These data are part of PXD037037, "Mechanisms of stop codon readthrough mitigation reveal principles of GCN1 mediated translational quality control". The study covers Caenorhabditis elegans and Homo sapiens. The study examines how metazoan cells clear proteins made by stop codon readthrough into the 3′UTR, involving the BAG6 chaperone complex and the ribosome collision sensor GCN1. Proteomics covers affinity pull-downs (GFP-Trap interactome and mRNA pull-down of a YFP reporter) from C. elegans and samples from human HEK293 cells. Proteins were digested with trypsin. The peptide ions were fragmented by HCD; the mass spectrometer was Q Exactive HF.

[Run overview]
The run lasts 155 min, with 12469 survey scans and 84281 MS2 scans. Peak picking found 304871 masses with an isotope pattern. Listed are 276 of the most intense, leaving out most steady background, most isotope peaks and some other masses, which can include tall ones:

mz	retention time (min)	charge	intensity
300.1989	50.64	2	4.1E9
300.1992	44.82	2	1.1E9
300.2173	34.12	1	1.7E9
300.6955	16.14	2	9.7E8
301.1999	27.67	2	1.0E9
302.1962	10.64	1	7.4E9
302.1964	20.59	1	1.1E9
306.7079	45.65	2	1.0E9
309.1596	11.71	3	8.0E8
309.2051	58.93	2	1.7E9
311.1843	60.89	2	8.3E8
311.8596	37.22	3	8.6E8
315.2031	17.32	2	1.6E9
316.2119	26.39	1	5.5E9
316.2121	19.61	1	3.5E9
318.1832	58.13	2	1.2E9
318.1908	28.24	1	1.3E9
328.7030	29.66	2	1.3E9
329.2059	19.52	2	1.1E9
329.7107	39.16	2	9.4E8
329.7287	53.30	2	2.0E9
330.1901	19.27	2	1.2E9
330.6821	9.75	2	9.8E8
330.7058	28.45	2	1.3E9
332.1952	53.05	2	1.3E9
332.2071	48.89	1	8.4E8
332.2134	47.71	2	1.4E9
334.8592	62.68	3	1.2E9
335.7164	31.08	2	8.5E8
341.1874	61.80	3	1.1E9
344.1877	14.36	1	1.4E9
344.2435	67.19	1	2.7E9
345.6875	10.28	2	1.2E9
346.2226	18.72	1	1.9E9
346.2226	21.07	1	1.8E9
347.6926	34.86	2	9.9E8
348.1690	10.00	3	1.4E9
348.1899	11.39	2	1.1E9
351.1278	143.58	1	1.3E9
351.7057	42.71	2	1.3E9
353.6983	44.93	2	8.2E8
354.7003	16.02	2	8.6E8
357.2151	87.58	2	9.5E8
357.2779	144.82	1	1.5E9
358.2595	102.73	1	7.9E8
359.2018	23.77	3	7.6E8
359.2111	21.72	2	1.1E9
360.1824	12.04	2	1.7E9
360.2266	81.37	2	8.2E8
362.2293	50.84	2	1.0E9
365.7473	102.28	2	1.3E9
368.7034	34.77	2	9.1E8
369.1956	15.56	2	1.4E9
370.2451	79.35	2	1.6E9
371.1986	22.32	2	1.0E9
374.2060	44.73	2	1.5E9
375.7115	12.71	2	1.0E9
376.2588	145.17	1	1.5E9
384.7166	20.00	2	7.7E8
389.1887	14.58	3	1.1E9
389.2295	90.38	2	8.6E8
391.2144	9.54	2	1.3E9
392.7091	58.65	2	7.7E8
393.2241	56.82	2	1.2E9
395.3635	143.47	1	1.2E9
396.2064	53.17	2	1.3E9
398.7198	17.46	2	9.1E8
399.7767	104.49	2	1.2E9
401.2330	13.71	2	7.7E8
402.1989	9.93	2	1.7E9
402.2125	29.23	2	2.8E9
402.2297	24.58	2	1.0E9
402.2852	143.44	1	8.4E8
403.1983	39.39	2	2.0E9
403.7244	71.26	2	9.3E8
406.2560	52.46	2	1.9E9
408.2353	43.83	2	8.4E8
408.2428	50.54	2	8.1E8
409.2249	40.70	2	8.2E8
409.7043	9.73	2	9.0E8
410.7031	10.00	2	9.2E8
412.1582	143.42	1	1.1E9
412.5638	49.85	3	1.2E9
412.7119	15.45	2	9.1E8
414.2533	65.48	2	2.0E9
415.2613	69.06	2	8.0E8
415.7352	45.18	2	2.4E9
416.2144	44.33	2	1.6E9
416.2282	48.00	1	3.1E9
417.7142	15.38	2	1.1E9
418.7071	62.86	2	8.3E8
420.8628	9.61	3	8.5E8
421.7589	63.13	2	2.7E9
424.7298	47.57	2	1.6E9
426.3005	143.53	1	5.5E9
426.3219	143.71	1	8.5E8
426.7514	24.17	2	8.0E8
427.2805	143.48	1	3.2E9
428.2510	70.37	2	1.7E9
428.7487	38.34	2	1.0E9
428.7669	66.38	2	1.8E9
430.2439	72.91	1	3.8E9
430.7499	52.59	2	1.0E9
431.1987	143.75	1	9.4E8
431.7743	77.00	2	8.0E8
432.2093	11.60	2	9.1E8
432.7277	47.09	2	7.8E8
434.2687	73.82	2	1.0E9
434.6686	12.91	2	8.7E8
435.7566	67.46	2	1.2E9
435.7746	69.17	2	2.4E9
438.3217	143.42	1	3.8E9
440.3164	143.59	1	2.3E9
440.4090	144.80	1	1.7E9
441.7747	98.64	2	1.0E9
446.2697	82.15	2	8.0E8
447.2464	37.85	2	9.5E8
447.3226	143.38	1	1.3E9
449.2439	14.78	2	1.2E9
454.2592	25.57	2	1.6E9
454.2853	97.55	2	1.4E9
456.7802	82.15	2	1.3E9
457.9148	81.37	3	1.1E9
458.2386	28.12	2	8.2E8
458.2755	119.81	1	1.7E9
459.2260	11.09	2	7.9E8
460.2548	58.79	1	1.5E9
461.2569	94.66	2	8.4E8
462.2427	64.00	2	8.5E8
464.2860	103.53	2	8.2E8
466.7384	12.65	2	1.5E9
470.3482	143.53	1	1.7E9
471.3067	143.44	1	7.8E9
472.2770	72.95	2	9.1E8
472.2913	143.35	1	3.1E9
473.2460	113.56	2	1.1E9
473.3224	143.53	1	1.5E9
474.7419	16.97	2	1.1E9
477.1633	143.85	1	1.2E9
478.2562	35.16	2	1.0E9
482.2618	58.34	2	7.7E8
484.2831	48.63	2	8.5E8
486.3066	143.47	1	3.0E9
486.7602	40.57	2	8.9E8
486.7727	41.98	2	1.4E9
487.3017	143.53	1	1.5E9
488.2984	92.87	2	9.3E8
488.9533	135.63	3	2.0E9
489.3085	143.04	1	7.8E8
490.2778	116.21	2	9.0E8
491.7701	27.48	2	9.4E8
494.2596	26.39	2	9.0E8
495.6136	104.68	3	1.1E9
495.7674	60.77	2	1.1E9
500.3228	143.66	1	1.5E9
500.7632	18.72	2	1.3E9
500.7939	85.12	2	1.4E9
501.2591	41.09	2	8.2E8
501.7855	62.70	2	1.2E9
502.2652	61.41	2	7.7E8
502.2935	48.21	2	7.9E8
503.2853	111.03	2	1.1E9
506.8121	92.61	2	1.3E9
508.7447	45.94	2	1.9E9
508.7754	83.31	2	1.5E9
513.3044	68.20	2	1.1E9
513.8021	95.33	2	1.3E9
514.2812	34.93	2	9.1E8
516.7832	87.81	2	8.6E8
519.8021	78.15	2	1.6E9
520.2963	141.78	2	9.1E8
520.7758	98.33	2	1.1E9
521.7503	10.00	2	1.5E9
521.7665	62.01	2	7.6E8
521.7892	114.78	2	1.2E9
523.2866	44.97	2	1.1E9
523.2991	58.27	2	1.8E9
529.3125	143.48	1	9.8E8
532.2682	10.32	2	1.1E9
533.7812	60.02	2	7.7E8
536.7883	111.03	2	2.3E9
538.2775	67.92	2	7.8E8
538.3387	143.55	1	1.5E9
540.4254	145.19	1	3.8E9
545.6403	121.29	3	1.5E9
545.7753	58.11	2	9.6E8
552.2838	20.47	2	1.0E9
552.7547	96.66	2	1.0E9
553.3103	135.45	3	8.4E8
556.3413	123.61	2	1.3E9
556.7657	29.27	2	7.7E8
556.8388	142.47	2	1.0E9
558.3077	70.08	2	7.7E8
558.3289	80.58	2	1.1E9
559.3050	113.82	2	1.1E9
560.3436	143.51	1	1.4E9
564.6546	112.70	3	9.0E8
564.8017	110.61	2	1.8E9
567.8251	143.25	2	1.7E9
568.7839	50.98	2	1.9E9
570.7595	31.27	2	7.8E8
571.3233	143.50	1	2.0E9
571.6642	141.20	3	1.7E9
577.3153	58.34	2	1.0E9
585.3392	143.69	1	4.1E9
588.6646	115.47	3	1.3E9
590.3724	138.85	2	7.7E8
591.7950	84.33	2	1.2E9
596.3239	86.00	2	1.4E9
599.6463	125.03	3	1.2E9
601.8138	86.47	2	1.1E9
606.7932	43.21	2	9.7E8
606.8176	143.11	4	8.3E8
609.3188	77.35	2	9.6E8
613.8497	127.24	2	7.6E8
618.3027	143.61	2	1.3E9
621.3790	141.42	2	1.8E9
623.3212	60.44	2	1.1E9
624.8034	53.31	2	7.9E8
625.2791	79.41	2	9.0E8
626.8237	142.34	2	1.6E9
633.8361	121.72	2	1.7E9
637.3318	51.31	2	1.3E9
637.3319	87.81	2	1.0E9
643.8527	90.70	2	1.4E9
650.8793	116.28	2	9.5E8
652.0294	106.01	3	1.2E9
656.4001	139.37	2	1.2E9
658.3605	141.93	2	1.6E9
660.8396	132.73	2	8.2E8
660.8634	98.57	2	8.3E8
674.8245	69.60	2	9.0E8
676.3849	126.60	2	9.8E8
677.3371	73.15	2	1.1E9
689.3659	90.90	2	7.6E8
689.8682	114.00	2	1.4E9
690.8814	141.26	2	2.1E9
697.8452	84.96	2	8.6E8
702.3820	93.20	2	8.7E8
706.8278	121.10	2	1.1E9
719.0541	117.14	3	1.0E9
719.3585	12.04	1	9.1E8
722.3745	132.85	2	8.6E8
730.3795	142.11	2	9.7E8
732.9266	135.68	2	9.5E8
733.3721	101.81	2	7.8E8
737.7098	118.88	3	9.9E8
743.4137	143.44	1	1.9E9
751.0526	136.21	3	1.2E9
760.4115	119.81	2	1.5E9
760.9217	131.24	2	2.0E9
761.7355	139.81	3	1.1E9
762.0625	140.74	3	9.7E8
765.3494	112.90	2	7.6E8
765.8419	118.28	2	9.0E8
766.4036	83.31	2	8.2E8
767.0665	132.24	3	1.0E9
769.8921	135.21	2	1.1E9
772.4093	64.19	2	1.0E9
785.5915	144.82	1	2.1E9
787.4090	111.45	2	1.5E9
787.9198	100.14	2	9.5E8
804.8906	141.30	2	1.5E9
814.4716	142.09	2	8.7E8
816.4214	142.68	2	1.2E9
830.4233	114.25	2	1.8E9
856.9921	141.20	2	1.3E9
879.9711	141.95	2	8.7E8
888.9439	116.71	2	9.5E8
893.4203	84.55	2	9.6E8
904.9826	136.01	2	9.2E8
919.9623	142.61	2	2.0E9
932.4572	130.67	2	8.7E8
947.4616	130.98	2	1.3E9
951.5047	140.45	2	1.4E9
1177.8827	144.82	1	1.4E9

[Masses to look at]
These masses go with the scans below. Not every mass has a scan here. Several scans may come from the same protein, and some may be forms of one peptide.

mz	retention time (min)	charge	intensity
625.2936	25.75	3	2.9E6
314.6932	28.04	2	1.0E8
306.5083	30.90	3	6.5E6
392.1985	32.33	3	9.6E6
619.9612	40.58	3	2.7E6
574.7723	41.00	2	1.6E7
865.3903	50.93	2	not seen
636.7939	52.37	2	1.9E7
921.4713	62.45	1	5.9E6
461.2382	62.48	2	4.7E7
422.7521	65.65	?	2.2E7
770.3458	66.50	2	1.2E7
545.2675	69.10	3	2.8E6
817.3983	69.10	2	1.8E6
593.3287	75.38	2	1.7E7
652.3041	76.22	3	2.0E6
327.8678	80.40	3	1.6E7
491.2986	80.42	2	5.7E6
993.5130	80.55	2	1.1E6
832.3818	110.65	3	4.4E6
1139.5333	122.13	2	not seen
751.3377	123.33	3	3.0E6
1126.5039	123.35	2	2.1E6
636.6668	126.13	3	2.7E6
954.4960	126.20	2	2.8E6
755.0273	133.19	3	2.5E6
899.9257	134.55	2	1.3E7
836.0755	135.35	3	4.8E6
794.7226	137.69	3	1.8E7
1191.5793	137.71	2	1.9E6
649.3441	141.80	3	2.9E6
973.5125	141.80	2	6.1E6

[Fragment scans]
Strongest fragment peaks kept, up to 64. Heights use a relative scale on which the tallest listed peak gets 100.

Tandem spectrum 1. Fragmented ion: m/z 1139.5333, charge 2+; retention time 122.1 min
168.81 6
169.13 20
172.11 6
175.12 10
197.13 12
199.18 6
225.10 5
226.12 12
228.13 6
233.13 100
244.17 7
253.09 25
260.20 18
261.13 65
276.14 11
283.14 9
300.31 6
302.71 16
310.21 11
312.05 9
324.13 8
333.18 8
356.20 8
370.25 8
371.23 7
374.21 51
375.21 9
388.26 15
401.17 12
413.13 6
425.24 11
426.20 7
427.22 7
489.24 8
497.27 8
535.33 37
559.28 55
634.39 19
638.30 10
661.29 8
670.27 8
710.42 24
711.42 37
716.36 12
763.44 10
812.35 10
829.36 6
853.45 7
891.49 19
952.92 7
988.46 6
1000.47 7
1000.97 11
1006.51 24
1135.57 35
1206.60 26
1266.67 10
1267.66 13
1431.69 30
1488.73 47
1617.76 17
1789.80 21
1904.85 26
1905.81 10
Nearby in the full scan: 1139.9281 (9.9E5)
Peptide: M(+15.99)IIDGDEGPQAEDQEVFQLK
Conf.: high, 99%
Fragment annotation: 260.20 -> y2+ | 388.26 -> y3+ | 535.33 -> y4+ | 634.39 -> y5+ | 763.44 -> y6+ | 891.49 -> y7+ | 1006.51 -> y8+ | 1135.57 -> y9+ | 1206.60 -> y10+ | 716.36 -> y12++ | 1488.73 -> y13+ | 1617.76 -> y14+ | 1789.80 -> y16+ | 1904.85 -> y17+ | 952.92 -> y17++ | 261.13 -> b2+ | 374.21 -> b3+ | 489.24 -> b4+ | 661.29 -> b6+ | 370.25 -> y3-H2O+ | 371.23 -> y3-NH3+ | 1000.47 -> y18-H2O++ | 1000.97 -> y18-NH3++ | 197.13 -> b2-CH4SO+ | 310.21 -> b3-CH4SO+ | 356.20 -> b3-H2O+ | 425.24 -> b4-CH4SO+ | 233.13 -> a2+ | 226.12 -> PQ internal | 276.14 -> FQ internal | 283.14 -> GPQ internal | 375.21 -> VFQ internal | 401.17 -> IDGD internal

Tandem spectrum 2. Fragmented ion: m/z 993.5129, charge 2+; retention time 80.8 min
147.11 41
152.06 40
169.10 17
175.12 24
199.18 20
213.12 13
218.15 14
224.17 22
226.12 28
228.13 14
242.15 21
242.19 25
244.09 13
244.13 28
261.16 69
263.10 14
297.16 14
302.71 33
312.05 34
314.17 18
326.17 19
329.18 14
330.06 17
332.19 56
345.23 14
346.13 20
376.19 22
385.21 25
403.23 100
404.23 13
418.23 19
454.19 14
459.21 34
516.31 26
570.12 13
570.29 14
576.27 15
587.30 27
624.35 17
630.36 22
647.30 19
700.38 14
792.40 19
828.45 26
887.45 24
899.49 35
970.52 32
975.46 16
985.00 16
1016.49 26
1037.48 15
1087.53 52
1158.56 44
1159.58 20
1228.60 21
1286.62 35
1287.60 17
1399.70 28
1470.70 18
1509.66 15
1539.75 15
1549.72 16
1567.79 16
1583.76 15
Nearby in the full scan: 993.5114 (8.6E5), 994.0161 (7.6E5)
Peptide: KLTEDLQAAEEQNLAANK
Conf.: high, 99%
Fragment annotation: 147.11 -> y1+ | 261.16 -> y2+ | 332.19 -> y3+ | 403.23 -> y4+ | 516.31 -> y5+ | 630.36 -> y6+ | 887.45 -> y8+ | 1016.49 -> y9+ | 1087.53 -> y10+ | 1158.56 -> y11+ | 1286.62 -> y12+ | 1399.70 -> y13+ | 242.19 -> b2+ | 587.30 -> b5+ | 700.38 -> b6+ | 828.45 -> b7+ | 899.49 -> b8+ | 970.52 -> b9+ | 1228.60 -> b11+ | 1470.70 -> b13+ | 1583.76 -> b14+ | 792.40 -> b14++ | 244.13 -> y2-NH3+ | 224.17 -> b2-H2O+ | 570.29 -> b5-NH3+ | 985.00 -> precursor-NH3++ | 228.13 -> NL internal | 346.13 -> TED internal | 459.21 -> LTED internal

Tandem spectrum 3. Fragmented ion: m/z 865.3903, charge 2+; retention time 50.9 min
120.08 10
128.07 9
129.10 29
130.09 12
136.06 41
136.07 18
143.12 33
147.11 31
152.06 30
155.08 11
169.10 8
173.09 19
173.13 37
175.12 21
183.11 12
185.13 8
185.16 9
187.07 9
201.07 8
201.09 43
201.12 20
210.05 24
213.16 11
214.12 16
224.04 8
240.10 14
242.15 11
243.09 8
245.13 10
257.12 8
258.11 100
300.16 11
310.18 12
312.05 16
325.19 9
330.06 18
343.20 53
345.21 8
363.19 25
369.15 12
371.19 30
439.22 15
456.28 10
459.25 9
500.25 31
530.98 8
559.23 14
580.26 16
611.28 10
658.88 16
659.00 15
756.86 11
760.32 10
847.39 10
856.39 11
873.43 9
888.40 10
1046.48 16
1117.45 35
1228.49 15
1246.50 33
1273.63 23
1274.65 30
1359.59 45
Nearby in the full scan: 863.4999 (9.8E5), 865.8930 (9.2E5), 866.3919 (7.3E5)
Peptide: AEGILENDQMEHSEK
Conf.: high, 99%
Fragment annotation: 147.11 -> y1+ | 363.19 -> y3+ | 500.25 -> y4+ | 760.32 -> y6+ | 1117.45 -> y9+ | 559.23 -> y9++ | 1246.50 -> y10+ | 1359.59 -> y11+ | 201.09 -> b2+ | 258.11 -> b3+ | 371.19 -> b4+ | 129.10 -> y1-H2O+ | 130.09 -> y1-NH3+ | 611.28 -> y5-H2O+ | 1228.49 -> y10-H2O+ | 240.10 -> b3-H2O+ | 173.09 -> a2+ | 343.20 -> a4+ | 856.39 -> precursor-H2O++ | 300.16 -> EGI internal

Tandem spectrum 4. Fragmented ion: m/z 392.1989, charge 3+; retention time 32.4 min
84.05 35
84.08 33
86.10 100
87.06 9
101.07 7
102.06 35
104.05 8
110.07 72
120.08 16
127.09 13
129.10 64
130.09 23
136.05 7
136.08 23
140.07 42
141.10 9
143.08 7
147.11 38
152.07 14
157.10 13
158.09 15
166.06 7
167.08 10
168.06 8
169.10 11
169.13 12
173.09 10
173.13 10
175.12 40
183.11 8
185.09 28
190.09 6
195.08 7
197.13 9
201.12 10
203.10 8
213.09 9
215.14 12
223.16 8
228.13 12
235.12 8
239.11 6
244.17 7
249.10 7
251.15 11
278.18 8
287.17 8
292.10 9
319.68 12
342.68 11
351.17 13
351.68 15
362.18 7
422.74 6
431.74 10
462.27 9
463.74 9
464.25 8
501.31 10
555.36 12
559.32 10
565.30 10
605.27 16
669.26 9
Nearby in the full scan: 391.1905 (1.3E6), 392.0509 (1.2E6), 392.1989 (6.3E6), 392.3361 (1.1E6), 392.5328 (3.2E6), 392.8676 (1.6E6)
Peptide: ETELHTLGM(+15.99)K
Conf.: high, 99%
Fragment annotation: 147.11 -> y1+ | 351.17 -> y3+ | 464.25 -> y4+ | 565.30 -> y5+ | 351.68 -> y6++ | 129.10 -> y1-H2O+ | 130.09 -> y1-NH3+ | 287.17 -> y3-CH4SO+ | 501.31 -> y5-CH4SO+ | 319.68 -> y6-CH4SO++ | 342.68 -> y6-H2O++ | 463.74 -> y8-H2O++ | 213.09 -> b2-H2O+ | 102.06 -> a1+ | 203.10 -> a2+ | 84.05 -> E-H2O immonium | 84.08 -> K-NH3 immonium | 86.10 -> L/I immonium | 104.05 -> M immonium | 110.07 -> H immonium

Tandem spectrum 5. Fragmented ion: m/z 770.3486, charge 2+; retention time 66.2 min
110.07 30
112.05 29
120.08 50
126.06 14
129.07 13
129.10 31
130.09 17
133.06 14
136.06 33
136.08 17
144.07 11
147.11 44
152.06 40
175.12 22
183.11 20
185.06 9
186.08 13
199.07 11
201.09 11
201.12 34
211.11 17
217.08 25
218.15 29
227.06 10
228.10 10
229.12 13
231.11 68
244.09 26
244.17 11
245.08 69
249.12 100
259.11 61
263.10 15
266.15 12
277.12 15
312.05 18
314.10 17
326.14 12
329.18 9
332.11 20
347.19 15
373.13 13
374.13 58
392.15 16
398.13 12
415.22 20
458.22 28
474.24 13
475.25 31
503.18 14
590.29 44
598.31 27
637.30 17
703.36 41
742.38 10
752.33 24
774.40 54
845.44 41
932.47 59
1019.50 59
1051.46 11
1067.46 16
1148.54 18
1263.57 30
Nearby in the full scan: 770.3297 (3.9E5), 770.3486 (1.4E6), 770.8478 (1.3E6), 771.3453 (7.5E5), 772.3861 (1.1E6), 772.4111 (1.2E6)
Peptide: EFDESSAALDQEAK
Conf.: high, 99%
Fragment annotation: 147.11 -> y1+ | 218.15 -> y2+ | 347.19 -> y3+ | 475.25 -> y4+ | 590.29 -> y5+ | 703.36 -> y6+ | 774.40 -> y7+ | 845.44 -> y8+ | 932.47 -> y9+ | 1019.50 -> y10+ | 1148.54 -> y11+ | 1263.57 -> y12+ | 277.12 -> b2+ | 392.15 -> b3+ | 129.10 -> y1-H2O+ | 130.09 -> y1-NH3+ | 201.12 -> y2-NH3+ | 329.18 -> y3-H2O+ | 458.22 -> y4-NH3+ | 259.11 -> b2-H2O+ | 374.13 -> b3-H2O+ | 503.18 -> b4-H2O+ | 249.12 -> a2+ | 199.07 -> ES-H2O internal | 201.09 -> EA internal | 217.08 -> ES internal | 227.06 -> DE-H2O internal | 229.12 -> LD internal | 244.09 -> DQ internal | 245.08 -> DE internal | 263.10 -> FD internal | 314.10 -> DES-H2O internal | 332.11 -> DES internal | 373.13 -> DQE internal | 120.08 -> F immonium

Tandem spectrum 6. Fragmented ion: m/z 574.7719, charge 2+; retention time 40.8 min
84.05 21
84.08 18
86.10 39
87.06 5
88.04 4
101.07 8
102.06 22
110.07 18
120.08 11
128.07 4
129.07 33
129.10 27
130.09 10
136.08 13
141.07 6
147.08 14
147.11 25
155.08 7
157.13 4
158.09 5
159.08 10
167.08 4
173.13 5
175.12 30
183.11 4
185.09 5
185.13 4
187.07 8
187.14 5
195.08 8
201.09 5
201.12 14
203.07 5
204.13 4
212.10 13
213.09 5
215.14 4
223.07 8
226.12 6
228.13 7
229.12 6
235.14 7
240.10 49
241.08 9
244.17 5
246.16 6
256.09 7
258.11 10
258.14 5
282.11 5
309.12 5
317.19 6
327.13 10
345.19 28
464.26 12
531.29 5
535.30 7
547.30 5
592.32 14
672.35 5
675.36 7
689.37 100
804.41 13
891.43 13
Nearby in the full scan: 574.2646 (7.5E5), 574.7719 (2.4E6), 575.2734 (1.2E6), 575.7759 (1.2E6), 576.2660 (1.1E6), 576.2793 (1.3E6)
Peptide: ADSAEQC(+57.02)LVR
Conf.: high, 98%
Fragment annotation: 175.12 -> y1+ | 547.30 -> y4+ | 675.36 -> y5+ | 804.41 -> y6+ | 187.07 -> b2+ | 158.09 -> y1-NH3+ | 256.09 -> b3-H2O+ | 327.13 -> b4-H2O+ | 159.08 -> a2+ | 84.05 -> E-H2O immonium | 86.10 -> L/I immonium | 88.04 -> D immonium | 101.07 -> Q immonium | 102.06 -> E immonium

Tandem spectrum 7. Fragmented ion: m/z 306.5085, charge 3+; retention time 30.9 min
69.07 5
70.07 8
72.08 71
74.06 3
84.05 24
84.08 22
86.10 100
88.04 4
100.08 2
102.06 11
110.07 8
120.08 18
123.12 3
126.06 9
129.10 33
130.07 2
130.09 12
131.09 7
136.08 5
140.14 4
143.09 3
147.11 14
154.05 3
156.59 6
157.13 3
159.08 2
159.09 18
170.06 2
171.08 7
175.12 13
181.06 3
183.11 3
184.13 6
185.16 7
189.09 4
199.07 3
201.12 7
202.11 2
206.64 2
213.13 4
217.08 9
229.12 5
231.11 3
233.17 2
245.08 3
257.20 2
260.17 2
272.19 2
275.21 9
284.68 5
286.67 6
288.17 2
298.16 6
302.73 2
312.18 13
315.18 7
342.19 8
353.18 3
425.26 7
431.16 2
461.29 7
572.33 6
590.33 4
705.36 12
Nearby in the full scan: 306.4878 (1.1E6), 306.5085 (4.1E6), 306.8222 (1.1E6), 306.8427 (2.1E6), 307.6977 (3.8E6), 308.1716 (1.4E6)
Peptide: VIDEWKK
Conf.: high, 99%
Fragment annotation: 147.11 -> y1+ | 74.06 -> y1++ | 275.21 -> y2+ | 461.29 -> y3+ | 590.33 -> y4+ | 705.36 -> y5+ | 353.18 -> y5++ | 129.10 -> y1-H2O+ | 130.09 -> y1-NH3+ | 257.20 -> y2-H2O+ | 286.67 -> y4-H2O++ | 185.16 -> a2+ | 201.12 -> ID-CO internal | 217.08 -> DE-CO internal | 229.12 -> ID internal | 245.08 -> DE internal | 315.18 -> WK internal | 431.16 -> DEW internal | 72.08 -> V immonium | 84.05 -> E-H2O immonium | 84.08 -> K-NH3 immonium | 86.10 -> L/I immonium | 88.04 -> D immonium | 102.06 -> E immonium | 159.09 -> W immonium

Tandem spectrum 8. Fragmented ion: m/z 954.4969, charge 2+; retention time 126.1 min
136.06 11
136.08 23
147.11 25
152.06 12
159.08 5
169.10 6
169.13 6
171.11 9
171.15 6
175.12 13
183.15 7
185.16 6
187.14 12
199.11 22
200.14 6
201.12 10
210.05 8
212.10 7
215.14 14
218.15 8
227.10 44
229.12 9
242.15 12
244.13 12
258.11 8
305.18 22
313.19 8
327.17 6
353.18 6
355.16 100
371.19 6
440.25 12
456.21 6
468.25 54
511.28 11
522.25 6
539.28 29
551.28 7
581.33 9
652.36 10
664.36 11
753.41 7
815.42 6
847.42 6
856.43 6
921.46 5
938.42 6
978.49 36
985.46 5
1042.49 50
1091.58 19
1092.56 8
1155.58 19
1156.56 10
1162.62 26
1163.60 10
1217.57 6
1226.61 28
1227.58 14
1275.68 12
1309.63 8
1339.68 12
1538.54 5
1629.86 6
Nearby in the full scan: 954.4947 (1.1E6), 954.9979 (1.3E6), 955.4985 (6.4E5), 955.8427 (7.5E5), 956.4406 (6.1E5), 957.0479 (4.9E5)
Peptide: LTPEQLAIGEQM(+15.99)IYSAK
Conf.: high, 99%
Fragment annotation: 147.11 -> y1+ | 218.15 -> y2+ | 305.18 -> y3+ | 468.25 -> y4+ | 581.33 -> y5+ | 856.43 -> y7+ | 985.46 -> y8+ | 1042.49 -> y9+ | 1155.58 -> y10+ | 1226.61 -> y11+ | 1339.68 -> y12+ | 847.42 -> y15++ | 215.14 -> b2+ | 753.41 -> b7+ | 200.14 -> y2-H2O+ | 201.12 -> y2-NH3+ | 978.49 -> y9-CH4SO+ | 1091.58 -> y10-CH4SO+ | 551.28 -> b5-H2O+ | 664.36 -> b6-H2O+ | 1162.62 -> b11-H2O+ | 1163.60 -> b11-NH3+ | 1309.63 -> b12-H2O+ | 187.14 -> a2+ | 159.08 -> SA internal | 171.11 -> IG internal | 199.11 -> TP internal | 227.10 -> PE internal | 242.15 -> QL internal | 258.11 -> EQ internal | 313.19 -> QLA internal | 353.18 -> EQL-H2O internal | 355.16 -> PEQ internal | 371.19 -> EQL internal | 456.21 -> TPEQ internal | 539.28 -> PEQLA internal | 652.36 -> PEQLAI internal | 136.08 -> Y immonium

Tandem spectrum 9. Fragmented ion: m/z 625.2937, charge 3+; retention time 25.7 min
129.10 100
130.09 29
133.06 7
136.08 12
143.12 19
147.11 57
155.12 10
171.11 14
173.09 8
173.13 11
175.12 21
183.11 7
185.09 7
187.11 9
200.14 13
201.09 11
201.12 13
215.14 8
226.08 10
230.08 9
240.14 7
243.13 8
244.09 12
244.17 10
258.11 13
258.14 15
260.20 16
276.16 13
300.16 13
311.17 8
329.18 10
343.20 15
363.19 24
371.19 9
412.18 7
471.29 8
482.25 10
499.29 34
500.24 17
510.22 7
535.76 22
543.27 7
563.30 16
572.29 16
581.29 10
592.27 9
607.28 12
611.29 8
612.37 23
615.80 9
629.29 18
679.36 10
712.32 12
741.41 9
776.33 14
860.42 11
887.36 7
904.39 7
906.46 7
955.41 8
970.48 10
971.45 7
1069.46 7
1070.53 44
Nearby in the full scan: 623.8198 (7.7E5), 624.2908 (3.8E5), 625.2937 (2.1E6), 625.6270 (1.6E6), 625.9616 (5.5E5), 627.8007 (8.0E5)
Peptide: KAEGILENDQM(+15.99)EHSEK
Conf.: high, 99%
Fragment annotation: 147.11 -> y1+ | 276.16 -> y2+ | 363.19 -> y3+ | 629.29 -> y5+ | 776.33 -> y6+ | 904.39 -> y7+ | 200.14 -> b2+ | 329.18 -> b3+ | 499.29 -> b5+ | 612.37 -> b6+ | 741.41 -> b7+ | 970.48 -> b9+ | 129.10 -> y1-H2O+ | 130.09 -> y1-NH3+ | 258.14 -> y2-H2O+ | 173.09 -> y3-H2O++ | 611.29 -> y5-H2O+ | 712.32 -> y6-CH4SO+ | 887.36 -> y7-NH3+ | 955.41 -> y8-CH4SO+ | 1069.46 -> y9-CH4SO+ | 183.11 -> b2-NH3+ | 311.17 -> b3-H2O+ | 185.09 -> b4-NH3++ | 471.29 -> a5+ | 258.11 -> AEG internal | 300.16 -> EGI internal | 371.19 -> AEGI internal

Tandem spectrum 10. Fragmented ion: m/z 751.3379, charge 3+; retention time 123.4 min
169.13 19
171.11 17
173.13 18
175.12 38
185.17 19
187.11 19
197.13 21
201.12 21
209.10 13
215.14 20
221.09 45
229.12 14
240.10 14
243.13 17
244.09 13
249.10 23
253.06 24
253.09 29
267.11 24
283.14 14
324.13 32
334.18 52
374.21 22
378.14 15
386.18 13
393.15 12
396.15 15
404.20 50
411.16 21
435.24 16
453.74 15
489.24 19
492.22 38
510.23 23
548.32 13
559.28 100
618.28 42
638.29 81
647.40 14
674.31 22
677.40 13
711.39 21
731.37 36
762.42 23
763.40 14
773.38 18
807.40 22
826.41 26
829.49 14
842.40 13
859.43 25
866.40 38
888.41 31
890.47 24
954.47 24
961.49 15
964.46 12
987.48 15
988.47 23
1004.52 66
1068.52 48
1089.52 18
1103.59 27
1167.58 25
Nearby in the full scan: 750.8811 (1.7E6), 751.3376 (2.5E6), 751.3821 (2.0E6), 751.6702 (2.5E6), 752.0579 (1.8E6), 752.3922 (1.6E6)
Peptide: ADQQAEYDELTEQLEDQAR
Conf.: fairly high, 90%
Fragment annotation: 175.12 -> y1+ | 374.21 -> y3+ | 489.24 -> y4+ | 618.28 -> y5+ | 731.37 -> y6+ | 859.43 -> y7+ | 988.47 -> y8+ | 1089.52 -> y9+ | 842.40 -> y7-NH3+

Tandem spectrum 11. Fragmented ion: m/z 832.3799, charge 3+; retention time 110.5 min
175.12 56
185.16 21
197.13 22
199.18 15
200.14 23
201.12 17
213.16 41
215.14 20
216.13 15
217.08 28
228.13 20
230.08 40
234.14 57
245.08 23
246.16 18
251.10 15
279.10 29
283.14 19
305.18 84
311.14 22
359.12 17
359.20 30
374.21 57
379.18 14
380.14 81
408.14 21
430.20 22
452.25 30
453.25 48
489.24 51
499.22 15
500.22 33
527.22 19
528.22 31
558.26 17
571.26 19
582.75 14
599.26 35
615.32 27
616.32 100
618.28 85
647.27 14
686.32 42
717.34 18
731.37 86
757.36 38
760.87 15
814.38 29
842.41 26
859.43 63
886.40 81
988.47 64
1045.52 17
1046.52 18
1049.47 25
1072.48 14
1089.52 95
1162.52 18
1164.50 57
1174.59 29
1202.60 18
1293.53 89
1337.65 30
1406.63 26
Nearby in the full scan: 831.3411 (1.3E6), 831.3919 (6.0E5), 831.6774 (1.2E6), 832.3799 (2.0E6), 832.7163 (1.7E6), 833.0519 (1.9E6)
Compared with scan 10, this peptide measures about 243.13 Da heavier. Recurring here: scan 10's y1+, y3+, y4+, y5+, y6+, y7+, y8+ and y9+.
Peptide: SRADQQAEYDELTEQLEDQAR
Conf.: high, 99%
Fragment annotation: 175.12 -> y1+ | 246.16 -> y2+ | 374.21 -> y3+ | 489.24 -> y4+ | 618.28 -> y5+ | 731.37 -> y6+ | 859.43 -> y7+ | 988.47 -> y8+ | 1089.52 -> y9+ | 1202.60 -> y10+ | 430.20 -> b4+ | 558.26 -> b5+ | 686.32 -> b6+ | 757.36 -> b7+ | 379.18 -> b7++ | 886.40 -> b8+ | 1049.47 -> b9+ | 1164.50 -> b10+ | 582.75 -> b10++ | 1293.53 -> b11+ | 647.27 -> b11++ | 1406.63 -> b12+ | 842.41 -> y7-NH3+ | 1072.48 -> y9-NH3+ | 197.13 -> LT-H2O internal | 215.14 -> LT internal | 217.08 -> DE-CO internal | 245.08 -> DE internal | 251.10 -> YD-CO internal | 279.10 -> YD internal | 408.14 -> EYD internal

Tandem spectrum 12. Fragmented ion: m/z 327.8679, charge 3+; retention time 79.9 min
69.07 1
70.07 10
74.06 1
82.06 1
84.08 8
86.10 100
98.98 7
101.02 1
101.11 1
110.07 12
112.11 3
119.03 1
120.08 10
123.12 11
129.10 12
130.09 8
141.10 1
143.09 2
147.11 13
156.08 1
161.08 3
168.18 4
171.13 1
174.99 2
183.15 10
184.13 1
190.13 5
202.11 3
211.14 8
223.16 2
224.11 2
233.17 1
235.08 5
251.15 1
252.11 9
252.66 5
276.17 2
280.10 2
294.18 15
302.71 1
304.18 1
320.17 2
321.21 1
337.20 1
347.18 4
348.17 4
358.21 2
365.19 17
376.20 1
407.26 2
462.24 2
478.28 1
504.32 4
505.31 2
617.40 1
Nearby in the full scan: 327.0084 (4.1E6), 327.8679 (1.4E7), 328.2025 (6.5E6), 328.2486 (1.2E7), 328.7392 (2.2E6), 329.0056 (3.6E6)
Peptide: LNHIPIFK
Conf.: high, 98%
Fragment annotation: 147.11 -> y1+ | 74.06 -> y1++ | 294.18 -> y2+ | 407.26 -> y3+ | 504.32 -> y4+ | 252.66 -> y4++ | 617.40 -> y5+ | 365.19 -> b3+ | 478.28 -> b4+ | 129.10 -> y1-H2O+ | 130.09 -> y1-NH3+ | 276.17 -> y2-H2O+ | 347.18 -> b3-H2O+ | 348.17 -> b3-NH3+ | 337.20 -> a3+ | 183.15 -> IP-CO internal | 211.14 -> IP internal | 223.16 -> HI-CO internal | 224.11 -> NH-CO internal | 251.15 -> HI internal | 252.11 -> NH internal | 358.21 -> PIF internal | 462.24 -> NHIP internal | 70.07 -> P immonium | 84.08 -> K-NH3 immonium | 86.10 -> L/I immonium | 101.11 -> K immonium | 110.07 -> H immonium | 120.08 -> F immonium

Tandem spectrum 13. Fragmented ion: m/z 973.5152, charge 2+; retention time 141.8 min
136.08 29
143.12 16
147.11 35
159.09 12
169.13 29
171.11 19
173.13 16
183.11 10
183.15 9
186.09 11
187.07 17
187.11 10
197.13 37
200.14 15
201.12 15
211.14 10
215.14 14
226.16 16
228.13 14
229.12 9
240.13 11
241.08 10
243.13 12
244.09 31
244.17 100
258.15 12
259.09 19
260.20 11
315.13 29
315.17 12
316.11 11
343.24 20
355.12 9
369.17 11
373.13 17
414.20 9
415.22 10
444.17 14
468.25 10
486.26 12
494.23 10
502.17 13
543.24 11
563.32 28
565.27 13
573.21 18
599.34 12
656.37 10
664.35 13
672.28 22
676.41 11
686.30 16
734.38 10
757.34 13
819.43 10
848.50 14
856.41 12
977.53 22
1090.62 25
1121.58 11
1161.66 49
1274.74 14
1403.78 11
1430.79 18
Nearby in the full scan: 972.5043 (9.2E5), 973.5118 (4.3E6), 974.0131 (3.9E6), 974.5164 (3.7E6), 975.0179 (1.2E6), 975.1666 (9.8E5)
Peptide: VAGGEEEIAIETAIGYVPK
Conf.: high, 99%
Fragment annotation: 147.11 -> y1+ | 244.17 -> y2+ | 343.24 -> y3+ | 563.32 -> y5+ | 676.41 -> y6+ | 848.50 -> y8+ | 977.53 -> y9+ | 1090.62 -> y10+ | 1161.66 -> y11+ | 1274.74 -> y12+ | 1403.78 -> y13+ | 171.11 -> b2+ | 228.13 -> b3+ | 414.20 -> b5+ | 543.24 -> b6+ | 672.28 -> b7+ | 856.41 -> b9+ | 226.16 -> y2-H2O+ | 143.12 -> a2+ | 200.14 -> a3+ | 169.13 -> VP-CO internal | 186.09 -> AGG internal | 187.07 -> GE internal | 197.13 -> VP internal | 215.14 -> EI-CO internal | 241.08 -> EE-H2O internal | 243.13 -> EI internal | 244.09 -> GGE internal | 259.09 -> EE internal | 315.13 -> AGGE internal | 316.11 -> GEE internal | 373.13 -> GGEE internal | 415.22 -> AIET internal | 136.08 -> Y immonium

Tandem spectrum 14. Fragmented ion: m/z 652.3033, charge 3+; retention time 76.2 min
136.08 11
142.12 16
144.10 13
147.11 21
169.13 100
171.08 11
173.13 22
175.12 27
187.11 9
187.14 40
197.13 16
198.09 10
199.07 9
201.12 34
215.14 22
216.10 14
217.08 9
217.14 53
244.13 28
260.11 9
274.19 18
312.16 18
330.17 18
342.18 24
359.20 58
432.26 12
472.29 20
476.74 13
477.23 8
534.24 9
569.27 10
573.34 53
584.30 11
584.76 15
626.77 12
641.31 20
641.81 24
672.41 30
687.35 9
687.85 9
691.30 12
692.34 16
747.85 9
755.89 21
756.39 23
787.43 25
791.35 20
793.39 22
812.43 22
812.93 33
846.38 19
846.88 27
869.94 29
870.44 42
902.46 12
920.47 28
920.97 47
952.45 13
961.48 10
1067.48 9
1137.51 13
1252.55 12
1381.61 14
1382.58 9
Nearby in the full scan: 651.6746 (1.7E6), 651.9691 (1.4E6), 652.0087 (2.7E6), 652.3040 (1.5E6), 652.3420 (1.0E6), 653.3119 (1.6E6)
Peptide: LMQSLEDSEQTMEREK picked at isotope +1
Conf.: high, 99%
Fragment annotation: 147.11 -> y1+ | 432.26 -> y3+ | 692.34 -> y5+ | 793.39 -> y6+ | 1137.51 -> y9+ | 569.27 -> y9++ | 1252.55 -> y10+ | 626.77 -> y10++ | 1381.61 -> y11+ | 691.30 -> y11++ | 747.85 -> y12++ | 791.35 -> y13++ | 846.38 -> y14-H2O++ | 846.88 -> y14-NH3++ | 217.14 -> a2+ | 312.16 -> SLE-H2O internal | 330.17 -> SLE internal

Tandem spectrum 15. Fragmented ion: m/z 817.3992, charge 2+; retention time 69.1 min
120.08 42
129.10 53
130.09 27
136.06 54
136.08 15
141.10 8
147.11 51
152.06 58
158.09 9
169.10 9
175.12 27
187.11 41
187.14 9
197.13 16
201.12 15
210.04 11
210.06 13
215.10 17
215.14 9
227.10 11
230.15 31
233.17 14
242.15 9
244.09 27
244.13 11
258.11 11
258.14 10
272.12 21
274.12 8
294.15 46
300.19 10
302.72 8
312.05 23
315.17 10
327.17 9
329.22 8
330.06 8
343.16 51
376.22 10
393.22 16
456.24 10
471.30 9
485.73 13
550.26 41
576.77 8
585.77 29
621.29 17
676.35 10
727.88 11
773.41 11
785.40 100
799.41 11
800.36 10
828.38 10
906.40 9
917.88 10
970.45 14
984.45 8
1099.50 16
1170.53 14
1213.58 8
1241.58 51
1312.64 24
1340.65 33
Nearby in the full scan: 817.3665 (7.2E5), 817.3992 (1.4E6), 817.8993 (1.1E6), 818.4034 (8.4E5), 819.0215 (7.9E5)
Peptide: DLQERADAAEAAVM(+15.99)K
Conf.: high, 99%
Fragment annotation: 147.11 -> y1+ | 294.15 -> y2+ | 393.22 -> y3+ | 828.38 -> b7+ | 970.45 -> b9+ | 485.73 -> b9++ | 1099.50 -> b10+ | 550.26 -> b10++ | 1170.53 -> b11+ | 585.77 -> b11++ | 1241.58 -> b12+ | 621.29 -> b12++ | 1340.65 -> b13+ | 129.10 -> y1-H2O+ | 130.09 -> y1-NH3+ | 230.15 -> y2-CH4SO+ | 329.22 -> y3-CH4SO+ | 576.77 -> b11-H2O++ | 201.12 -> a2+ | 1213.58 -> a12+ | 1312.64 -> a13+ | 785.40 -> precursor-CH4SO++ | 242.15 -> AAV internal | 258.11 -> ADA internal | 272.12 -> AAE internal | 343.16 -> AAEA internal

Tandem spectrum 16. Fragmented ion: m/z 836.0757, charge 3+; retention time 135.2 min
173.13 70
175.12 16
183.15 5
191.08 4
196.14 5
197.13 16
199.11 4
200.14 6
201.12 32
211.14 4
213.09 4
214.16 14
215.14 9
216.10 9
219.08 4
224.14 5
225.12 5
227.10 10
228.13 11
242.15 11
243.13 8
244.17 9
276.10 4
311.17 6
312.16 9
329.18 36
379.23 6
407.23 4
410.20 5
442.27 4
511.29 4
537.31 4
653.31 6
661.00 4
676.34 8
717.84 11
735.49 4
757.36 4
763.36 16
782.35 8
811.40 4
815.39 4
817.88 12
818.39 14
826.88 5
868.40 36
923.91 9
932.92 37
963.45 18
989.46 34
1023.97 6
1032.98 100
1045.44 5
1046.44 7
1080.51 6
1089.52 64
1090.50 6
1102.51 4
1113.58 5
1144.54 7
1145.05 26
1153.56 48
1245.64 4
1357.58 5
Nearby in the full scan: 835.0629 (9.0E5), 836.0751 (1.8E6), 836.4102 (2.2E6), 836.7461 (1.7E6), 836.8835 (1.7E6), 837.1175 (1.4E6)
Peptide: TVQLSLETAEERADSAEQ(+0.98)C(+57.02)LVR
Conf.: fairly high, 95%
Fragment annotation: 175.12 -> y1+ | 676.34 -> y5+ | 963.45 -> y8+ | 653.31 -> y11++ | 717.84 -> y12++ | 782.35 -> y13++ | 817.88 -> y14++ | 868.40 -> y15++ | 932.92 -> y16++ | 989.46 -> y17++ | 1032.98 -> y18++ | 1089.52 -> y19++ | 1153.56 -> y20++ | 201.12 -> b2+ | 329.18 -> b3+ | 442.27 -> b4+ | 923.91 -> y16-H2O++ | 1023.97 -> y18-H2O++ | 1080.51 -> y19-H2O++ | 1144.54 -> y20-H2O++ | 1145.05 -> y20-NH3++ | 311.17 -> b3-H2O+ | 312.16 -> b3-NH3+ | 511.29 -> b5-H2O+ | 173.13 -> a2+ | 200.14 -> VQ-CO internal | 214.16 -> QL-CO internal | 215.14 -> LE-CO internal | 225.12 -> LE-H2O internal | 228.13 -> VQ internal | 242.15 -> QL internal | 243.13 -> LE internal | 818.39 -> y14++ isotope

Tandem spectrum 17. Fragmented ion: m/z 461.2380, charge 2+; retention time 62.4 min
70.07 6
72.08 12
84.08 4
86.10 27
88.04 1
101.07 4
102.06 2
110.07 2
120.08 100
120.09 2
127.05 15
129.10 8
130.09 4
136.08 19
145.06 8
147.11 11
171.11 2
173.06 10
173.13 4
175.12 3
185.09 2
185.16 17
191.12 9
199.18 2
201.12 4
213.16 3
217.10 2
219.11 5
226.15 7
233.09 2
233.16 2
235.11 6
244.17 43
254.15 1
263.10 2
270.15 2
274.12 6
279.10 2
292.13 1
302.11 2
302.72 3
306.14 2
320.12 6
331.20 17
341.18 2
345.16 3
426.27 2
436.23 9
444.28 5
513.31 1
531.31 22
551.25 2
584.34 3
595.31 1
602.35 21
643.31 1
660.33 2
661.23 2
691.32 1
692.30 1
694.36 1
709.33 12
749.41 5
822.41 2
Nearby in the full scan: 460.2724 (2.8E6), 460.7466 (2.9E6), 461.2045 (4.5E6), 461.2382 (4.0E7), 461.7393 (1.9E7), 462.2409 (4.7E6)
Peptide: GDFASLSPK
Conf.: high, 99%
Fragment annotation: 147.11 -> y1+ | 244.17 -> y2+ | 331.20 -> y3+ | 444.28 -> y4+ | 531.31 -> y5+ | 602.35 -> y6+ | 173.06 -> b2+ | 320.12 -> b3+ | 129.10 -> y1-H2O+ | 130.09 -> y1-NH3+ | 226.15 -> y2-H2O+ | 426.27 -> y4-H2O+ | 513.31 -> y5-H2O+ | 584.34 -> y6-H2O+ | 302.11 -> b3-H2O+ | 145.06 -> a2+ | 292.13 -> a3+ | 173.13 -> SL-CO internal | 185.09 -> SP internal | 191.12 -> FA-CO internal | 201.12 -> SL internal | 219.11 -> FA internal | 235.11 -> DF-CO internal | 263.10 -> DF internal | 306.14 -> FAS internal | 70.07 -> P immonium | 84.08 -> K-NH3 immonium | 86.10 -> L/I immonium | 88.04 -> D immonium | 120.08 -> F immonium

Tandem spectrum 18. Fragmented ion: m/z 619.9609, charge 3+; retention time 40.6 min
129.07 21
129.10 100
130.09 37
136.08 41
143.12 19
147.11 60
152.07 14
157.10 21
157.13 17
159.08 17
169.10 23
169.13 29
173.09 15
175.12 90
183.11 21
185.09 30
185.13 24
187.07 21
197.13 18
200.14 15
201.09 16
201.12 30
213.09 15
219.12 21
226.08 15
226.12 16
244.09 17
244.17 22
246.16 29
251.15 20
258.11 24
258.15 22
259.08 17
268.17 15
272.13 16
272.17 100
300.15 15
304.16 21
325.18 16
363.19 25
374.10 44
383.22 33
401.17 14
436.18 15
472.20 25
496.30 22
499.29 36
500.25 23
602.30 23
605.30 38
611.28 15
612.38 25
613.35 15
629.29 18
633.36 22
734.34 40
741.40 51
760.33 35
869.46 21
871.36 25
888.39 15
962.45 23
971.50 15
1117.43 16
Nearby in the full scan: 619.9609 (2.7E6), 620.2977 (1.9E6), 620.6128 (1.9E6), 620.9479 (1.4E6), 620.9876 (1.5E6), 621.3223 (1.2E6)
Against scan 9, this peptide measures about 16.00 Da lighter. Shared peaks include that scan's b2+, b5+, b6+, b7+, y1+, y3+ and y5+. Shifted by that mass: that scan's y6+ to 760.33, y7+ to 888.39.
Peptide: KAEGILENDQMEHSEK
Conf.: high, 99%
Fragment annotation: 147.11 -> y1+ | 363.19 -> y3+ | 500.25 -> y4+ | 629.29 -> y5+ | 760.33 -> y6+ | 888.39 -> y7+ | 200.14 -> b2+ | 499.29 -> b5+ | 612.38 -> b6+ | 741.40 -> b7+ | 129.10 -> y1-H2O+ | 130.09 -> y1-NH3+ | 258.15 -> y2-H2O+ | 173.09 -> y3-H2O++ | 611.28 -> y5-H2O+ | 871.36 -> y7-NH3+ | 436.18 -> y7-NH3++ | 183.11 -> b2-NH3+ | 185.09 -> b4-NH3++ | 258.11 -> AEG internal | 300.15 -> EGI internal | 472.20 -> LEND internal

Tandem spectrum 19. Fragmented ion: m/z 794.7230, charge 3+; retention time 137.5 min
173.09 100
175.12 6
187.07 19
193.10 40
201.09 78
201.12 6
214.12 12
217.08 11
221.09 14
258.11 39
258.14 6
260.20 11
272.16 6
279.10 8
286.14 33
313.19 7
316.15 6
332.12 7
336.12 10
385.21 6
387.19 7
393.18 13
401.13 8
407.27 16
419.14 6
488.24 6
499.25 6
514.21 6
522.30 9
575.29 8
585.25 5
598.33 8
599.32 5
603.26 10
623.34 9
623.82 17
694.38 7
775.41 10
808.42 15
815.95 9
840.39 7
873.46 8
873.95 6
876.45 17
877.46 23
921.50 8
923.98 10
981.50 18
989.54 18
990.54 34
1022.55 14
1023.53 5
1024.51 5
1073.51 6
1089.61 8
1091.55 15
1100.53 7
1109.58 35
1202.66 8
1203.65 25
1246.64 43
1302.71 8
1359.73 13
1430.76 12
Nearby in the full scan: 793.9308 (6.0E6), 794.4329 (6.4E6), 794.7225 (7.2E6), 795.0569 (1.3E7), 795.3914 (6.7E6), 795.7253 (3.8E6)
Peptide: AEGYDTDSLAIHSTINATDFIK
Conf.: high, 99%
Fragment annotation: 260.20 -> y2+ | 407.27 -> y3+ | 522.30 -> y4+ | 623.34 -> y5+ | 694.38 -> y6+ | 808.42 -> y7+ | 921.50 -> y8+ | 1022.55 -> y9+ | 1109.58 -> y10+ | 1246.64 -> y11+ | 623.82 -> y11++ | 1359.73 -> y12+ | 1430.76 -> y13+ | 815.95 -> y15++ | 873.46 -> y16++ | 923.98 -> y17++ | 981.50 -> y18++ | 1091.55 -> y20++ | 201.09 -> b2+ | 258.11 -> b3+ | 173.09 -> a2+ | 193.10 -> GY-CO internal | 201.12 -> SL internal | 217.08 -> DT internal | 221.09 -> GY internal | 272.16 -> SLA internal | 279.10 -> YD internal | 316.15 -> DSL internal | 336.12 -> GYD internal | 387.19 -> DSLA internal | 419.14 -> DTDS internal
Probable second peptide in the scan: DAVVNVITSISNAQR (2+), giving 175.12 -> y1+ | 187.07 -> b2+ | 286.14 -> b3+ | 385.21 -> b4+ | 499.25 -> b5+ | 575.29 -> y5+ | 775.41 -> y7+ | 876.45 -> y8+ | 989.54 -> y9+ | 1202.66 -> y11+

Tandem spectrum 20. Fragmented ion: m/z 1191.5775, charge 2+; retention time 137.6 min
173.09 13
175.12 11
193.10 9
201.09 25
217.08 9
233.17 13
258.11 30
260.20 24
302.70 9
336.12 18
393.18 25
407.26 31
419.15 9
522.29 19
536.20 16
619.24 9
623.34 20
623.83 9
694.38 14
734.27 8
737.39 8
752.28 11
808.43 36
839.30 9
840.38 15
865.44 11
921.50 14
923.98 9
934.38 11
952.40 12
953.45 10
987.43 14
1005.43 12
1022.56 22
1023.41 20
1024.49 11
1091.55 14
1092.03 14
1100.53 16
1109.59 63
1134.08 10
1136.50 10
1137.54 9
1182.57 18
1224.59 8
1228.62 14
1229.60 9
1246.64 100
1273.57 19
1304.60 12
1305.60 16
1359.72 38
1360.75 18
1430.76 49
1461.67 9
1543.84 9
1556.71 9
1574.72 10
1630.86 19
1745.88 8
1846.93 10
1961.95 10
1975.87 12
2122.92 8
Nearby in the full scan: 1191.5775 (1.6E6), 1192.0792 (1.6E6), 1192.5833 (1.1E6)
The same neutral mass as scan 19, at another charge and at about the same time. Shared peaks include scan 19's y9+, y10+, y11+, y11++, y12+, y13+, y17++ and y20++.
Peptide: AEGYDTDSLAIHSTINATDFIK
Conf.: high, 99%
Fragment annotation: 260.20 -> y2+ | 407.26 -> y3+ | 522.29 -> y4+ | 623.34 -> y5+ | 694.38 -> y6+ | 808.43 -> y7+ | 921.50 -> y8+ | 1022.56 -> y9+ | 1109.59 -> y10+ | 1246.64 -> y11+ | 623.83 -> y11++ | 1359.72 -> y12+ | 1430.76 -> y13+ | 1543.84 -> y14+ | 1630.86 -> y15+ | 1745.88 -> y16+ | 1846.93 -> y17+ | 923.98 -> y17++ | 1961.95 -> y18+ | 1091.55 -> y20++ | 201.09 -> b2+ | 258.11 -> b3+ | 536.20 -> b5+ | 752.28 -> b7+ | 839.30 -> b8+ | 952.40 -> b9+ | 1023.41 -> b10+ | 1136.50 -> b11+ | 1273.57 -> b12+ | 1461.67 -> b14+ | 1574.72 -> b15+ | 1975.87 -> b19+ | 2122.92 -> b20+ | 1228.62 -> y11-H2O+ | 1229.60 -> y11-NH3+ | 619.24 -> b6-H2O+ | 734.27 -> b7-H2O+ | 934.38 -> b9-H2O+ | 1005.43 -> b10-H2O+ | 1556.71 -> b15-H2O+ | 173.09 -> a2+ | 1182.57 -> precursor-H2O++ | 217.08 -> DT internal | 336.12 -> GYD internal

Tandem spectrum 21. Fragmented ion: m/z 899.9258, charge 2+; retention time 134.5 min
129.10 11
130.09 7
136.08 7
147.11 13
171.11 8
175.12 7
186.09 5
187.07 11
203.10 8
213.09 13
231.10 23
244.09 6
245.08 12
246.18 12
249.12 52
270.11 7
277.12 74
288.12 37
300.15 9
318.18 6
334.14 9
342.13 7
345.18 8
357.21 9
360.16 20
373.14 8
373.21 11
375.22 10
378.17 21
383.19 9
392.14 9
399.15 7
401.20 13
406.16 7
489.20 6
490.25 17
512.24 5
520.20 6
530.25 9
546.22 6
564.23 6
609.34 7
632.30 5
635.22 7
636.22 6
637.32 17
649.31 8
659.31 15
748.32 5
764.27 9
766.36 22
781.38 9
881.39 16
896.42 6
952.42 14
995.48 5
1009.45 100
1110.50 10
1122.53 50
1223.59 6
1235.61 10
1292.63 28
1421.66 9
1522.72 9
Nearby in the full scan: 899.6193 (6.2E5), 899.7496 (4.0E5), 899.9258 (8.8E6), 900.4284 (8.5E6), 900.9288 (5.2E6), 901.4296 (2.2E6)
Peptide: FETEGLIGADEFDEVK
Conf.: high, 99%
Fragment annotation: 147.11 -> y1+ | 246.18 -> y2+ | 375.22 -> y3+ | 490.25 -> y4+ | 637.32 -> y5+ | 766.36 -> y6+ | 881.39 -> y7+ | 952.42 -> y8+ | 1009.45 -> y9+ | 1122.53 -> y10+ | 1235.61 -> y11+ | 1292.63 -> y12+ | 1522.72 -> y14+ | 277.12 -> b2+ | 378.17 -> b3+ | 564.23 -> b5+ | 129.10 -> y1-H2O+ | 130.09 -> y1-NH3+ | 357.21 -> y3-H2O+ | 360.16 -> b3-H2O+ | 489.20 -> b4-H2O+ | 546.22 -> b5-H2O+ | 659.31 -> b6-H2O+ | 249.12 -> a2+ | 187.07 -> EG internal | 203.10 -> ET-CO internal | 213.09 -> ET-H2O internal | 231.10 -> ET internal | 244.09 -> GAD internal | 245.08 -> DE internal | 270.11 -> TEG-H2O internal | 288.12 -> TEG internal | 300.15 -> EGL internal | 373.14 -> GADE internal | 392.14 -> DEF internal | 401.20 -> TEGL internal
Probable second peptide in the scan: AVFEELDVDGDGYITR (2+), giving 171.11 -> b2+ | 175.12 -> y1+ | 318.18 -> b3+ | 609.34 -> y5+ | 781.38 -> y7+ | 896.42 -> y8+ | 995.48 -> y9+ | 1110.50 -> y10+ | 1223.59 -> y11+

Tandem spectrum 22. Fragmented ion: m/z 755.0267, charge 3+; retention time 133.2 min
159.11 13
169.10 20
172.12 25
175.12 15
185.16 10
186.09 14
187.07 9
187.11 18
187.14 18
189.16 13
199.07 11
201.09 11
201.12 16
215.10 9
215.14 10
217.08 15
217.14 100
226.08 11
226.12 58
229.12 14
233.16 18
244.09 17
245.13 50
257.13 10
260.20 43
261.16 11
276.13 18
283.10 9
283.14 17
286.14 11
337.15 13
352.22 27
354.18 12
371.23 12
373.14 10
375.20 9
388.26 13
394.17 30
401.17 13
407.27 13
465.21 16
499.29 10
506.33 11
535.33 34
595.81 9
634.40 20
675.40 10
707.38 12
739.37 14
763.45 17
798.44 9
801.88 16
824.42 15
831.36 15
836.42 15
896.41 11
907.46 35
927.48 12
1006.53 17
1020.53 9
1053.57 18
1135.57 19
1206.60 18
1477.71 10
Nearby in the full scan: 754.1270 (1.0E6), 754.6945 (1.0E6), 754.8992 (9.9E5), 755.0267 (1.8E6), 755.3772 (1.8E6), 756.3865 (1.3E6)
Peptide: MIIDGDEGPQAEDQEVFQLK picked at isotope +1
Conf.: high, 99%
Fragment annotation: 260.20 -> y2+ | 388.26 -> y3+ | 535.33 -> y4+ | 634.40 -> y5+ | 763.45 -> y6+ | 1006.53 -> y8+ | 1135.57 -> y9+ | 1206.60 -> y10+ | 245.13 -> b2+ | 831.36 -> b8+ | 371.23 -> y3-NH3+ | 217.14 -> a2+ | 283.14 -> GPQ internal | 286.14 -> IDG internal | 354.18 -> GPQA internal | 373.14 -> EDQ internal | 375.20 -> VFQ internal | 401.17 -> IDGD internal

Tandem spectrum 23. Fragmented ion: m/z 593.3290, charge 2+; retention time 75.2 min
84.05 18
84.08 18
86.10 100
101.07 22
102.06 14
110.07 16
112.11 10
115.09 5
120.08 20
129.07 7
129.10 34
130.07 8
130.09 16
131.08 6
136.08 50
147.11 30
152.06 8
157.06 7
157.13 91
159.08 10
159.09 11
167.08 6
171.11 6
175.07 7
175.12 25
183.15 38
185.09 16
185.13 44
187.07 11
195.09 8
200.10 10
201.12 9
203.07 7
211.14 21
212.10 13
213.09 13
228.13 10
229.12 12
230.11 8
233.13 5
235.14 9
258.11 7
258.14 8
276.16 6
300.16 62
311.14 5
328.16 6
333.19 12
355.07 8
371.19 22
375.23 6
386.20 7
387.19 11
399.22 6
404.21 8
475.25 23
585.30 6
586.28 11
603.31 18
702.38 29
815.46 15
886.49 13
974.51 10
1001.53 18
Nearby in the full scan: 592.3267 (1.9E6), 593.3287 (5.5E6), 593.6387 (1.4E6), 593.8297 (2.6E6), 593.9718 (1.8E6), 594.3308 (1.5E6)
Peptide: ALDALVQAQEK
Conf.: high, 99%
Fragment annotation: 147.11 -> y1+ | 276.16 -> y2+ | 404.21 -> y3+ | 475.25 -> y4+ | 603.31 -> y5+ | 702.38 -> y6+ | 815.46 -> y7+ | 886.49 -> y8+ | 1001.53 -> y9+ | 185.13 -> b2+ | 300.16 -> b3+ | 371.19 -> b4+ | 129.10 -> y1-H2O+ | 130.09 -> y1-NH3+ | 386.20 -> y3-H2O+ | 387.19 -> y3-NH3+ | 585.30 -> y5-H2O+ | 586.28 -> y5-NH3+ | 157.13 -> a2+ | 159.08 -> DA-CO internal | 187.07 -> DA internal | 200.10 -> QA internal | 201.12 -> LD-CO internal | 228.13 -> VQ internal | 229.12 -> LD internal | 328.16 -> QAQ internal | 399.22 -> DALV internal | 84.05 -> E-H2O immonium | 84.08 -> K-NH3 immonium | 86.10 -> L/I immonium | 101.07 -> Q immonium | 102.06 -> E immonium

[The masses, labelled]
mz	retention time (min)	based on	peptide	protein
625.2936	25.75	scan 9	KAEGILENDQM(+15.99)EHSEK	Putative rRNA methyltransferase (Q9N5N9)
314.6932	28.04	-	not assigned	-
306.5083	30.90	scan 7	VIDEWKK	myo-2
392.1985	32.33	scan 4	ETELHTLGM(+15.99)K	myo-2
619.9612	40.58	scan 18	KAEGILENDQMEHSEK	Putative rRNA methyltransferase (Q9N5N9)
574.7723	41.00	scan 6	ADSAEQC(+57.02)LVR	myo-2
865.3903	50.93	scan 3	AEGILENDQMEHSEK	Putative rRNA methyltransferase (Q9N5N9)
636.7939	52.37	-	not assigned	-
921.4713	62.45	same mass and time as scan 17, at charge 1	GDFASLSPK	pck-1
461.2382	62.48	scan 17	GDFASLSPK	pck-1
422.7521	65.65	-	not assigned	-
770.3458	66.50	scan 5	EFDESSAALDQEAK	myo-2
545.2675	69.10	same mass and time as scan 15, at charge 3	DLQERADAAEAAVM(+15.99)K	myo-2
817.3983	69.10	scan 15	DLQERADAAEAAVM(+15.99)K	myo-2
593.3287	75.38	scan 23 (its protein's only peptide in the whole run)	ALDALVQAQEK	Sodium-calcium exchanger (O45630) (rests on one peptide)
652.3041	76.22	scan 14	LMQSLEDSEQTMEREK picked at isotope +1	myo-2
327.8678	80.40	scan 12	LNHIPIFK	pck-1
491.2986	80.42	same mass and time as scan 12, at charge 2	LNHIPIFK	pck-1
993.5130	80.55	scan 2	KLTEDLQAAEEQNLAANK	myo-2
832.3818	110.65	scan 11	SRADQQAEYDELTEQLEDQAR	myo-2
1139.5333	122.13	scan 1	M(+15.99)IIDGDEGPQAEDQEVFQLK	Putative rRNA methyltransferase (Q9N5N9)
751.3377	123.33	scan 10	ADQQAEYDELTEQLEDQAR	myo-2
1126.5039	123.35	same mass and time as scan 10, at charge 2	ADQQAEYDELTEQLEDQAR	myo-2
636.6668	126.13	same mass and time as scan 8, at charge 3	LTPEQLAIGEQM(+15.99)IYSAK	Putative rRNA methyltransferase (Q9N5N9)
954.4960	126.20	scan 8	LTPEQLAIGEQM(+15.99)IYSAK	Putative rRNA methyltransferase (Q9N5N9)
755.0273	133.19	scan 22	MIIDGDEGPQAEDQEVFQLK picked at isotope +1	Putative rRNA methyltransferase (Q9N5N9)
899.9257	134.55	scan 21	FETEGLIGADEFDEVK	myo-2
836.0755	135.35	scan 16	TVQLSLETAEERADSAEQ(+0.98)C(+57.02)LVR	myo-2
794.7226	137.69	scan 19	AEGYDTDSLAIHSTINATDFIK	Putative rRNA methyltransferase (Q9N5N9)
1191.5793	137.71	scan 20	AEGYDTDSLAIHSTINATDFIK	Putative rRNA methyltransferase (Q9N5N9)
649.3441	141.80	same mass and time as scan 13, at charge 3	VAGGEEEIAIETAIGYVPK	pck-1
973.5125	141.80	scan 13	VAGGEEEIAIETAIGYVPK	pck-1

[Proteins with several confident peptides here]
- Scans 1, 3, 8, 9, 18, 19, 20 and 22: 5 peptides of Putative rRNA methyltransferase (CELE_H06I04.3, Q9N5N9). These scans cover residues 243-264, 394-413, 629-645 and 727-742 of its 833 residues.
- Scans 2, 4, 5, 6, 7, 10, 11, 14, 15, 16 and 21: 11 peptides of Myosin-2 (myo-2, P12845). These scans cover residues 1021-1038, 1043-1058, 1100-1109, 1151-1171, 1243-1256, 1391-1406, 1468-1474, 1808-1822 and 1914-1935 of its 1947 residues.
- Scans 12, 13 and 17: 3 peptides of Phosphoenolpyruvate carboxykinase [GTP] (pck-1, O44906). These scans cover residues 27-43 and 571-589 of its 651 residues.